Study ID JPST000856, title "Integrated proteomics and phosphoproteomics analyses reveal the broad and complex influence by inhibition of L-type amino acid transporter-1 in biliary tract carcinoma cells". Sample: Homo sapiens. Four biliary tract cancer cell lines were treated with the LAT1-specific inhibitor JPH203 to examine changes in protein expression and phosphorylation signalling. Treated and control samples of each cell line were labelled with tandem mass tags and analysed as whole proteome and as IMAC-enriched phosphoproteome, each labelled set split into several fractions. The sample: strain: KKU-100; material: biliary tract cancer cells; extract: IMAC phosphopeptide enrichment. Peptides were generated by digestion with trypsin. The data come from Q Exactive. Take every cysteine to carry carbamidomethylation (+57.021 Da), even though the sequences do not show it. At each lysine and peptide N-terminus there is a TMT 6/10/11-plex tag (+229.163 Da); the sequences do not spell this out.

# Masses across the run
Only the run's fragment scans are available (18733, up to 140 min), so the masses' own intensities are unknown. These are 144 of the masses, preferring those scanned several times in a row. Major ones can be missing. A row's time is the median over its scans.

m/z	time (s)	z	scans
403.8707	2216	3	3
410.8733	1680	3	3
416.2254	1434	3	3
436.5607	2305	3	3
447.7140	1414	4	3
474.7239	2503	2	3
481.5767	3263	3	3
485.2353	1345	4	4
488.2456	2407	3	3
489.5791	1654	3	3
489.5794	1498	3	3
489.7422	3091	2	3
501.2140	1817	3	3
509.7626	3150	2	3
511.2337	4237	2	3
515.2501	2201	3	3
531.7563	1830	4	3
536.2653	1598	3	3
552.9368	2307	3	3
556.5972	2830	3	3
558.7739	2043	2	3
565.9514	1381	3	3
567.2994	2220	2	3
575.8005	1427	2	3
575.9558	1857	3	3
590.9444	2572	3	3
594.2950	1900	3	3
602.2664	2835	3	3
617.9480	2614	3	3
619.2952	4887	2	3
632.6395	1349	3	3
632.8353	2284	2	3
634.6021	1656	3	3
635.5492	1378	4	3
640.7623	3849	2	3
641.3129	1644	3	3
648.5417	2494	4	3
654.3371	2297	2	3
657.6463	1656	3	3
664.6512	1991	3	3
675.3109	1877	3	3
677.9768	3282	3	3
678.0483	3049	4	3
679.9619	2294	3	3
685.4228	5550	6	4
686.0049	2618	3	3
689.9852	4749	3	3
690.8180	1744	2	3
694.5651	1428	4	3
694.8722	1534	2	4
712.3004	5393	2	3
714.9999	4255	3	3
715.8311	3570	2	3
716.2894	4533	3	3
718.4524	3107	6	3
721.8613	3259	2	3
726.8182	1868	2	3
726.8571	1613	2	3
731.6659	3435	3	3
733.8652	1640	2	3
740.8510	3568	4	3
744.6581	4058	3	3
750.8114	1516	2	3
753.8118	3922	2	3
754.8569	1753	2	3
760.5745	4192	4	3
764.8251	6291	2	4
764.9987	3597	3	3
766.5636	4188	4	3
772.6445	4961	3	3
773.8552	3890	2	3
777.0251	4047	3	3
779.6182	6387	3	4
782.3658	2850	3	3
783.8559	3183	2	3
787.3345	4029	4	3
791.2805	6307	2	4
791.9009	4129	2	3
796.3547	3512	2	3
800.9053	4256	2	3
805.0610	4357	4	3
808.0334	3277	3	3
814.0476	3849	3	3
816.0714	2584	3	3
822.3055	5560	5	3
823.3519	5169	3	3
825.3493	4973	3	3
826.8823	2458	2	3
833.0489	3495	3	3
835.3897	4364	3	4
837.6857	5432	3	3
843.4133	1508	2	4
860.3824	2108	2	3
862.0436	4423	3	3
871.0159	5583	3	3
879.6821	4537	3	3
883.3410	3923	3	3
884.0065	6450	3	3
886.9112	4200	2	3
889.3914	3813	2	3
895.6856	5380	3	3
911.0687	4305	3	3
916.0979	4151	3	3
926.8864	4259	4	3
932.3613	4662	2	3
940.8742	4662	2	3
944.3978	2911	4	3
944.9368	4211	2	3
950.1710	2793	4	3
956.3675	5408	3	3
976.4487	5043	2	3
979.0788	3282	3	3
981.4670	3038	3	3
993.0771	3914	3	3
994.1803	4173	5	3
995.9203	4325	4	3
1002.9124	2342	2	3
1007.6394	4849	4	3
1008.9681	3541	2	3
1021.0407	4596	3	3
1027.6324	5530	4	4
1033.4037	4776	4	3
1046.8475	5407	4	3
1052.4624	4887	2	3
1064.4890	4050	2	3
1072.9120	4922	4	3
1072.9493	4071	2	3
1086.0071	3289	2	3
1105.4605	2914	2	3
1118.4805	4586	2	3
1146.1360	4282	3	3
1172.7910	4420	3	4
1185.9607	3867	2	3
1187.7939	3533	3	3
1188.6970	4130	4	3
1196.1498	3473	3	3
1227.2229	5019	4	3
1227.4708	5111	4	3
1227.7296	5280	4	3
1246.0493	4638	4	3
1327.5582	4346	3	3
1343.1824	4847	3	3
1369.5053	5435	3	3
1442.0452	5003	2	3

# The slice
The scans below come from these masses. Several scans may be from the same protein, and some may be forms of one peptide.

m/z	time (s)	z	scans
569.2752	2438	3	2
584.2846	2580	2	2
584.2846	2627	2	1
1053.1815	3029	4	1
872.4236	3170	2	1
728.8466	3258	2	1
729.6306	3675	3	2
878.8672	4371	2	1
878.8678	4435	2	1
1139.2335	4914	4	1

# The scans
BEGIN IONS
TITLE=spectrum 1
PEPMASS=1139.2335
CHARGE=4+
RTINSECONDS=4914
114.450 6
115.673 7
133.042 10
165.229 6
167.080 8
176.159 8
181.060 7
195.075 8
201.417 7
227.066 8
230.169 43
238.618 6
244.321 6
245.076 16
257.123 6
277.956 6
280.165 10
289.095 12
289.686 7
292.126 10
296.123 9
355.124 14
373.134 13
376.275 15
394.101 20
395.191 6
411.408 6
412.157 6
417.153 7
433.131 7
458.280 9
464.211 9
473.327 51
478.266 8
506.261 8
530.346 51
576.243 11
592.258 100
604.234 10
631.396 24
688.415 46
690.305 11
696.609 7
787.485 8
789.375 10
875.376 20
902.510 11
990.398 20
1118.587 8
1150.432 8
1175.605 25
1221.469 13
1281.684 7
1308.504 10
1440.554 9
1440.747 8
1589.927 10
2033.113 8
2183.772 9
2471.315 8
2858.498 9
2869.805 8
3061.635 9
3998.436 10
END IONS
Top hit: SCDPGEDCASCQQDEIDVVPES(+79.97)PLS(+79.97)DVGSEDVGTGPK, 85%; else SCDPGEDCAS(+79.97)CQQDEIDVVPES(+79.97)PLSDVGSEDVGTGPK, 5%
The peaks do not settle the modification site.
Interpreted peaks, taking the likeliest candidate: 133.042: imm. C(cam); 227.066: internal-ED-H2O; 230.169: intact tag; 245.076: internal-ED; 257.123: internal-QQ; 289.095: internal-CQ; 355.124: internal-QDE-H2O; 373.134: internal-QDE; 376.275: y1; 394.101: internal-PES(+79.97); 417.153: internal-CQQ; 473.327: y2; 530.346: y3; 592.258: b3; 604.234: internal-PES(+79.97)PL; 631.396: y4; 688.415: y5; 787.485: y6; 875.376: b6; 902.510: y7; 990.398: b7; 1118.587: y9; 1150.432: b8; 1175.605: y10; 1221.469: b9; 1308.504: b10

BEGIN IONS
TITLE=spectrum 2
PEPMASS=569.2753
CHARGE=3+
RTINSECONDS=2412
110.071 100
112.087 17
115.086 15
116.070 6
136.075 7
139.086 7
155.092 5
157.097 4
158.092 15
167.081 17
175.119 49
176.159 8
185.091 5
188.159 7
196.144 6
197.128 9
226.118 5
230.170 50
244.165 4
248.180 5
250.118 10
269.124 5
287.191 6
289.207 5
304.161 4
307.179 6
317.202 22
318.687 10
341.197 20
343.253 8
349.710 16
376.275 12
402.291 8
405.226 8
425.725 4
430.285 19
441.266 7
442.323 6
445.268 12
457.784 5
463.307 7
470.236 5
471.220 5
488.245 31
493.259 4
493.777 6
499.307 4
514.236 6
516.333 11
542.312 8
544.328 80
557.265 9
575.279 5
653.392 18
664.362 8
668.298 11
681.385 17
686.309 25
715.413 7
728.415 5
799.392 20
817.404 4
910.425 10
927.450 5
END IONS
Top hit: SINHQIES(+79.97)PSER, 99%
Interpreted peaks: 110.071: imm. H; 112.087: imm. R-NH3; 157.097: internal-PS-CO; 158.092: y1-NH3; 167.081: internal-PS-H2O; 175.119: y1; 185.091: internal-PS; 230.170: intact tag; 289.207: a1; 304.161: y2; 317.202: b1; 341.197: b4++; 402.291: a2; 405.226: b5++; 430.285: b2; 470.236: y4-H2O; 471.220: y4-NH3; 488.245: y4; 516.333: a3; 544.328: b3; 557.265: y5-H3PO4; 653.392: a4; 664.362: b4-NH3; 681.385: b4; 686.309: y6-H3PO4; 799.392: y7-H3PO4; 927.450: y8-H3PO4

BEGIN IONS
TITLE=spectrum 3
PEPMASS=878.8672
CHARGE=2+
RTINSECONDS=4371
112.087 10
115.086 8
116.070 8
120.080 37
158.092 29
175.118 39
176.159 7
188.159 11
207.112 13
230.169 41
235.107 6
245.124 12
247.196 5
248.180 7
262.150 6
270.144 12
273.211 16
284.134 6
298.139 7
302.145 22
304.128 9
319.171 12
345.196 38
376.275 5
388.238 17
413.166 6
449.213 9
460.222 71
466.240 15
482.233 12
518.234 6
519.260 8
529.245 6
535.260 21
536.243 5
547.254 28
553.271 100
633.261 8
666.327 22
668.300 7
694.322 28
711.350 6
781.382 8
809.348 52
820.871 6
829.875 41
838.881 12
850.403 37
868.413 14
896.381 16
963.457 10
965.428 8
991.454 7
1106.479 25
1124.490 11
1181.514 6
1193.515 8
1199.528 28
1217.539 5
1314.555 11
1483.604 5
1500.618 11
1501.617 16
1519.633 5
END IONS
Top hit: DDSFDS(+79.97)LDSFGSR, 98%
Interpreted peaks: 112.087: imm. R-NH3; 120.080: imm. F; 158.092: y1-NH3; 175.118: y1; 207.112: internal-SF-CO; 230.169: intact tag; 235.107: internal-SF; 245.124: y2-NH3; 262.150: y2; 302.145: y3-NH3; 319.171: y3; 345.196: b1; 449.213: y4-NH3; 460.222: b2; 466.240: y4; 519.260: a3; 529.245: b3-H2O; 535.260: y5-H2O; 536.243: y5-NH3; 547.254: b3; 553.271: y5; 666.327: a4; 668.300: y6; 694.322: b4; 781.382: y7; 809.348: b5; 829.875: prec-H3PO4++; 850.403: y8-H3PO4; 965.428: y9-H3PO4; 991.454: b7-H3PO4; 1106.479: b8-H3PO4; 1193.515: b9-H3PO4; 1199.528: y11-H3PO4; 1314.555: y12-H3PO4

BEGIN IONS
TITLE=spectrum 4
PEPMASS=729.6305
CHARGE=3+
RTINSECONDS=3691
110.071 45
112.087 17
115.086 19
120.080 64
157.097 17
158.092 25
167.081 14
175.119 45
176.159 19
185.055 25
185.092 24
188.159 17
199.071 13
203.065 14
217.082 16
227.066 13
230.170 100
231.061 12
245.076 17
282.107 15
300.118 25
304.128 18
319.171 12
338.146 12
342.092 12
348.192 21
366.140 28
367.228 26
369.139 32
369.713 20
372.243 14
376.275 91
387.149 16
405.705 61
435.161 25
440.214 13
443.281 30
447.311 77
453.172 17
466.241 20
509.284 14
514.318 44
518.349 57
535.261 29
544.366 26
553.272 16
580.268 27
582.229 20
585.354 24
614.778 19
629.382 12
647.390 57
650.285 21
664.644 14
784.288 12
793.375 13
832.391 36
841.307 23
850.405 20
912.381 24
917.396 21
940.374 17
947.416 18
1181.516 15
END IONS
Compared with scan 3, this peptide measures about 430.15 Da heavier. The peaks in common include that scan's y1, y3 and y4.
Top hit: HGRDDS(+79.97)FDSLDS(+79.97)FGSR, 85%; else HGRDDSFDS(+79.97)LDS(+79.97)FGSR, 10%
The peaks do not settle the modification site.
Interpreted peaks, taking the likeliest candidate: 110.071: imm. H; 112.087: imm. R-NH3; 120.080: imm. F; 158.092: y1-NH3; 175.119: y1; 230.170: intact tag; 319.171: y3; 348.192: b4++; 367.228: b1; 405.705: b5++; 440.214: b6-H3PO4++; 466.241: y4; 535.261: y5-H3PO4; 614.778: b9-H3PO4++; 650.285: y6-H3PO4; 793.375: b5-NH3; 850.405: y8-H3PO4

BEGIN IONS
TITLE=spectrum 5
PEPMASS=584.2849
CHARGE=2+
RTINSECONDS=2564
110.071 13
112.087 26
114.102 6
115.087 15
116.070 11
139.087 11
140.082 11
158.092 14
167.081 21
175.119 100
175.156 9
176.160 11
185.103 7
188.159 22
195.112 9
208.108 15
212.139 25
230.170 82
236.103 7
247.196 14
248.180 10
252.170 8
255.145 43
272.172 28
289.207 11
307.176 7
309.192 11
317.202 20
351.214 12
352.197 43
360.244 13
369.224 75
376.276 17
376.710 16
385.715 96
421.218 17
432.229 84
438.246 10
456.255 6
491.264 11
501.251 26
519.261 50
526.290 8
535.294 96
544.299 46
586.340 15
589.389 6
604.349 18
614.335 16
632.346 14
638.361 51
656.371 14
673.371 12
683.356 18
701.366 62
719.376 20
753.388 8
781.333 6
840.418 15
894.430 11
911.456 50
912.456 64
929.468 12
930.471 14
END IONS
Top hit: SDSLS(+79.97)PPR, 95%
Interpreted peaks: 112.087: imm. R-NH3; 158.092: y1-NH3; 175.119: y1; 195.112: internal-PP; 230.170: intact tag; 255.145: y2-NH3; 272.172: y2; 289.207: a1; 317.202: b1; 351.214: y3-H2O; 352.197: y3-NH3; 369.224: y3; 432.229: b2; 438.246: y4-H3PO4; 491.264: a3; 501.251: b3-H2O; 519.261: b3; 535.294: prec-H3PO4++; 604.349: a4; 614.335: b4-H2O; 632.346: b4; 638.361: y6-H3PO4; 701.366: b5-H3PO4; 753.388: y7-H3PO4; 781.333: b5-H2O

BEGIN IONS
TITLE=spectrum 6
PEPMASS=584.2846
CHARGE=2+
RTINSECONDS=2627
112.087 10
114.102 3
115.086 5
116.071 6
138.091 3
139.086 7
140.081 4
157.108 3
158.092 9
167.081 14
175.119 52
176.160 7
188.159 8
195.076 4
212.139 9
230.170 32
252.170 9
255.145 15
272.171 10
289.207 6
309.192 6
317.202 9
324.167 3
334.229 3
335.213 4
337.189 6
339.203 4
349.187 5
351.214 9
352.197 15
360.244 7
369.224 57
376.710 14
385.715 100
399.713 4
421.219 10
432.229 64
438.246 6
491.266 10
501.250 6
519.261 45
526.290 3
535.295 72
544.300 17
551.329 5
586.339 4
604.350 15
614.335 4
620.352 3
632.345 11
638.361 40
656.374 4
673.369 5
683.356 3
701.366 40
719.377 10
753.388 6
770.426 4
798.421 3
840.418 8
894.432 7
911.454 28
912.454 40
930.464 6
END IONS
Same precursor as scan 5. The peaks in common include scan 5's b1, b2, b3, b4, y1, y2 and y3.
Top hit: SDSLS(+79.97)PPR, 99%
Interpreted peaks: 112.087: imm. R-NH3; 157.108: y1-H2O; 158.092: y1-NH3; 175.119: y1; 230.170: intact tag; 255.145: y2-NH3; 272.171: y2; 289.207: a1; 317.202: b1; 351.214: y3-H2O; 352.197: y3-NH3; 369.224: y3; 432.229: b2; 438.246: y4-H3PO4; 491.266: a3; 501.250: b3-H2O; 519.261: b3; 535.295: prec-H3PO4++; 551.329: y5-H3PO4; 604.350: a4; 614.335: b4-H2O; 632.345: b4; 638.361: y6-H3PO4; 701.366: b5-H3PO4; 753.388: y7-H3PO4; 798.421: b6-H3PO4

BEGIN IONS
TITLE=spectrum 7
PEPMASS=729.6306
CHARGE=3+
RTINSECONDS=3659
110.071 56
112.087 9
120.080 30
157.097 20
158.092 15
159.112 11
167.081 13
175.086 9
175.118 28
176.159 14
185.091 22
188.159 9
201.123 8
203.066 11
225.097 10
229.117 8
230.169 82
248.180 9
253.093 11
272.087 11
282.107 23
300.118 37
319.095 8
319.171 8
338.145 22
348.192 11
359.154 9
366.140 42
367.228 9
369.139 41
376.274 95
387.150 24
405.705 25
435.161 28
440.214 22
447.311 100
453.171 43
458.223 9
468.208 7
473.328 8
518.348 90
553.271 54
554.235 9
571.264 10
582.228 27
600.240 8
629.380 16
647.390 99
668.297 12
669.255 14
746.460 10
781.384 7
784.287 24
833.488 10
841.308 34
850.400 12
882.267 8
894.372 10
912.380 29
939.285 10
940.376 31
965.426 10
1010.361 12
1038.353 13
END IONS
The same precursor as scan 4. A modification may sit on another residue here, which would move the fragments between the two sites. Shared peaks include scan 4's b1, b4++, b5++, y1 and y3.
Top hit: HGRDDS(+79.97)FDS(+79.97)LDSFGSR, 99%
Interpreted peaks: 110.071: imm. H; 112.087: imm. R-NH3; 120.080: imm. F; 158.092: y1-NH3; 175.118: y1; 230.169: intact tag; 319.171: y3; 348.192: b4++; 367.228: b1; 405.705: b5++; 440.214: b6-H3PO4++; 553.271: y5; 571.264: b8-H3PO4++; 668.297: y6; 781.384: y7; 850.400: y8-H3PO4; 965.426: y9-H3PO4

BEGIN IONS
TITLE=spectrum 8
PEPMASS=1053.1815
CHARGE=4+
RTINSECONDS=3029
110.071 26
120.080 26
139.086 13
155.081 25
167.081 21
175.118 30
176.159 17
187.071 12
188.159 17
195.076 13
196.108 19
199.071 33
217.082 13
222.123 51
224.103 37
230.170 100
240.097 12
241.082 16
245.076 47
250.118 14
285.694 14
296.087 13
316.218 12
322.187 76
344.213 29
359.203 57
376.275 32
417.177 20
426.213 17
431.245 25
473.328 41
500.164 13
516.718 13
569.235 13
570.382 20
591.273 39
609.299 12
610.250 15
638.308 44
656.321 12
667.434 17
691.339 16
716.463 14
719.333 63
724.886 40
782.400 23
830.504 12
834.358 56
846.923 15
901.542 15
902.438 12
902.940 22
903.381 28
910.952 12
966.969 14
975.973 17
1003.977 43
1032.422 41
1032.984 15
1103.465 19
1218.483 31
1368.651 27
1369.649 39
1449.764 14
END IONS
Top hit: NSCQDS(+79.97)EADEETS(+79.97)PGFDEQEDGSSSQTANKPSR with an M+2 precursor, 80%; else NSCQDS(+79.97)EADEET(+79.97)SPGFDEQEDGSSSQTANKPSR with an M+2 precursor, 20%
The peaks do not settle the modification site.
Interpreted peaks, taking the likeliest candidate: 120.080: imm. F; 175.118: y1; 230.170: intact tag; 316.218: a1; 344.213: b1; 359.203: y3; 417.177: internal-PGFD; 431.245: b2; 591.273: b3; 691.339: a4; 716.463: y4; 719.333: b4; 724.886: y12++; 782.400: y13++; 830.504: y5; 834.358: b5; 846.923: y14++; 901.542: y6; 902.438: y15-NH3++; 902.940: y15-NH3++ isotope; 903.381: b6-H3PO4; 910.952: y15++; 1032.422: b7-H3PO4; 1032.984: y17++; 1103.465: b8-H3PO4; 1218.483: b9-H3PO4

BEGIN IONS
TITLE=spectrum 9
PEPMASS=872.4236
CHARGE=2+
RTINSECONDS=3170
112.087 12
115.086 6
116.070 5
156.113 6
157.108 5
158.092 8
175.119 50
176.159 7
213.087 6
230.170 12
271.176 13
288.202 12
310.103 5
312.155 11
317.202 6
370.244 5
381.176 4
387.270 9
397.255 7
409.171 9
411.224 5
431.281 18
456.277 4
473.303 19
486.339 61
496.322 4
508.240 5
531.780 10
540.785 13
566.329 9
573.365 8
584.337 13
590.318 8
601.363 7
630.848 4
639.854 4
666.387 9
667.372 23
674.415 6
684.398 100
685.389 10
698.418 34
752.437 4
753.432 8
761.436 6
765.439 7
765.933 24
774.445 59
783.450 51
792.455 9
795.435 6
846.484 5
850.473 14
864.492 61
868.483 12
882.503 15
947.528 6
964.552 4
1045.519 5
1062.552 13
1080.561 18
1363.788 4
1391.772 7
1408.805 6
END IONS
Top hit: SRQT(+79.97)PS(+79.97)PDVVLR, 99%
Interpreted peaks: 112.087: imm. R-NH3; 157.108: y1-H2O; 158.092: y1-NH3; 175.119: y1; 213.087: internal-PD; 230.170: intact tag; 271.176: y2-NH3; 288.202: y2; 312.155: internal-PDV; 317.202: b1; 370.244: y3-NH3; 387.270: y3; 411.224: internal-PDVV; 456.277: b2-NH3; 473.303: b2; 486.339: y4; 573.365: a3; 584.337: b3-NH3; 601.363: b3; 684.398: b4-H3PO4; 698.418: y6; 864.492: y8-H3PO4

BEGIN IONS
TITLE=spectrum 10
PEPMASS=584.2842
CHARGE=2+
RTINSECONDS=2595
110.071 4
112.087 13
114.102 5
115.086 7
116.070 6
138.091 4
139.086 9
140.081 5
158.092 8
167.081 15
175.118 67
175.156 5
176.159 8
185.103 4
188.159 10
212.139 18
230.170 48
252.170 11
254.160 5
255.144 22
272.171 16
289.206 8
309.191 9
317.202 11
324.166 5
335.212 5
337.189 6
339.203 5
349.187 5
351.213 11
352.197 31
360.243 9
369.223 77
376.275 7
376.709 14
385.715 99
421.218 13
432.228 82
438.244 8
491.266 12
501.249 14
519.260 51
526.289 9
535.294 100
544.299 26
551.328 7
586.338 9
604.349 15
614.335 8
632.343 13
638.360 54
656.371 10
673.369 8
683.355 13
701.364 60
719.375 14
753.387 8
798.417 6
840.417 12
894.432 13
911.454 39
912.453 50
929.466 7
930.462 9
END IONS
Same precursor as scan 6. The peaks in common include that scan's b1, b2, b3, b4, y1, y2 and y3.
Top hit: SDSLS(+79.97)PPR, 99%
Interpreted peaks: 112.087: imm. R-NH3; 158.092: y1-NH3; 175.118: y1; 230.170: intact tag; 254.160: y2-H2O; 255.144: y2-NH3; 272.171: y2; 289.206: a1; 317.202: b1; 351.213: y3-H2O; 352.197: y3-NH3; 369.223: y3; 432.228: b2; 438.244: y4-H3PO4; 491.266: a3; 501.249: b3-H2O; 519.260: b3; 535.294: prec-H3PO4++; 551.328: y5-H3PO4; 604.349: a4; 614.335: b4-H2O; 632.343: b4; 638.360: y6-H3PO4; 701.364: b5-H3PO4; 753.387: y7-H3PO4; 798.417: b6-H3PO4

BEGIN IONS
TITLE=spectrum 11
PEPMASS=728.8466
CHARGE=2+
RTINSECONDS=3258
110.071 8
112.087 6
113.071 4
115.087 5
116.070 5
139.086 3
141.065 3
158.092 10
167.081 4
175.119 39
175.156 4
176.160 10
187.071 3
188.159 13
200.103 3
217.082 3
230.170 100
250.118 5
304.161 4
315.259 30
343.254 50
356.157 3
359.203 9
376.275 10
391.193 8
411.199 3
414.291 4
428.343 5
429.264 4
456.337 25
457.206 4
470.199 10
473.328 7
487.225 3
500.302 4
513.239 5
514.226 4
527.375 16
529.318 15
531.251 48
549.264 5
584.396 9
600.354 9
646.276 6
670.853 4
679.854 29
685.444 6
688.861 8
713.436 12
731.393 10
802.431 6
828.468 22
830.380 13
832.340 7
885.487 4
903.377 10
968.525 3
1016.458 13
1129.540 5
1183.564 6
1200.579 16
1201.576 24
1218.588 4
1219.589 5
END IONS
Top hit: LLAGEDGT(+79.97)SER, 95%
Interpreted peaks: 112.087: imm. R-NH3; 158.092: y1-NH3; 175.119: y1; 187.071: internal-GE; 217.082: internal-SE; 230.170: intact tag; 304.161: y2; 315.259: a1; 343.254: b1; 391.193: y3; 428.343: a2; 456.337: b2; 527.375: b3; 531.251: y5-H3PO4; 584.396: b4; 646.276: y6-H3PO4; 679.854: prec-H3PO4++; 685.444: a5; 713.436: b5; 828.468: b6; 832.340: y8-H3PO4; 885.487: b7; 903.377: y9-H3PO4; 968.525: b8-H3PO4; 1016.458: y10-H3PO4

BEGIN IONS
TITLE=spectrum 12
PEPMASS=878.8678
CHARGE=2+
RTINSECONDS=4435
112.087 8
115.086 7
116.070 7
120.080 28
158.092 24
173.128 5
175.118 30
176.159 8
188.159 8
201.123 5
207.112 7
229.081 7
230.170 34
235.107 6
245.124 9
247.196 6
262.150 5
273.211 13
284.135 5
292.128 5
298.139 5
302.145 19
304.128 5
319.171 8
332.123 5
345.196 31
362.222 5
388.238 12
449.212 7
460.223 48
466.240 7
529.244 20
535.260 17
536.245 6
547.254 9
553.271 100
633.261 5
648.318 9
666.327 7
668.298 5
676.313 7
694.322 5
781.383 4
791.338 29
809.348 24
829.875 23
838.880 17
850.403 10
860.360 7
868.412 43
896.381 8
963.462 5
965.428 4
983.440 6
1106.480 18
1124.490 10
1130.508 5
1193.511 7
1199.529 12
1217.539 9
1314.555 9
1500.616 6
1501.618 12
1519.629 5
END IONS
The same precursor as scan 3. A modification may sit on another residue here, which would move the fragments between the two sites. Shared peaks include scan 3's b2, y1, y2, y3, y4, y5, y6 and y7.
Top hit: DDS(+79.97)FDSLDSFGSR, 80%; else DDSFDS(+79.97)LDSFGSR, 15%
The peaks do not settle the modification site.
Interpreted peaks, taking the likeliest candidate: 112.087: imm. R-NH3; 120.080: imm. F; 158.092: y1-NH3; 173.128: internal-SL-CO; 175.118: y1; 201.123: internal-SL; 207.112: internal-SF-CO; 230.170: intact tag; 235.107: internal-SF; 245.124: y2-NH3; 262.150: y2; 292.128: internal-SFG; 302.145: y3-NH3; 319.171: y3; 345.196: b1; 449.212: y4-NH3; 460.223: b2; 466.240: y4; 529.244: b3-H3PO4; 535.260: y5-H2O; 536.245: y5-NH3; 553.271: y5; 668.298: y6; 676.313: b4-H3PO4; 781.383: y7; 791.338: b5-H3PO4; 829.875: prec-H3PO4++; 850.403: y8-H2O; 868.412: y8; 965.428: y9-H2O; 983.440: y9; 1106.480: b8-H3PO4; 1130.508: y10; 1193.511: b9-H3PO4; 1199.529: y11-H3PO4; 1314.555: y12-H3PO4

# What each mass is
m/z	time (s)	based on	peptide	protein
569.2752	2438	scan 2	SINHQIES(+79.97)PSER	LIMCH1
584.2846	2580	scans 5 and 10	SDSLS(+79.97)PPR	LIMCH1
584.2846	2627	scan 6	SDSLS(+79.97)PPR	LIMCH1
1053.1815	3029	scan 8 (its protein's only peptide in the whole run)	NSCQDS(+79.97)EADEETS(+79.97)PGFDEQEDGSSSQTANKPSR with an M+2 precursor (site uncertain)	PARG (rests on one peptide)
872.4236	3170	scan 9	SRQT(+79.97)PS(+79.97)PDVVLR	LIMCH1
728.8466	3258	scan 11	LLAGEDGT(+79.97)SER	LIMCH1
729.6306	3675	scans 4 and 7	HGRDDS(+79.97)FDS(+79.97)LDSFGSR	LIMCH1
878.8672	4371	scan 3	DDSFDS(+79.97)LDSFGSR	LIMCH1
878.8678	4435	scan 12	DDS(+79.97)FDSLDSFGSR (site uncertain)	LIMCH1
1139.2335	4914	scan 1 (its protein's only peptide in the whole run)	SCDPGEDCASCQQDEIDVVPES(+79.97)PLS(+79.97)DVGSEDVGTGPK (site uncertain)	PARG (rests on one peptide)

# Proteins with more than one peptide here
- Scans 1 and 8: 2 peptides of Poly(ADP-ribose) glycohydrolase (PARG, Q86W56). These scans cover residues 240-276 and 311-343 of its 976 residues.
- Scans 2, 3, 4, 5, 6, 7, 9, 10, 11 and 12: 6 peptides of LIM and calponin homology domains-containing protein 1 (LIMCH1, Q9UPQ0). These scans cover residues 188-223, 395-405 and 966-977 of its 1083 residues.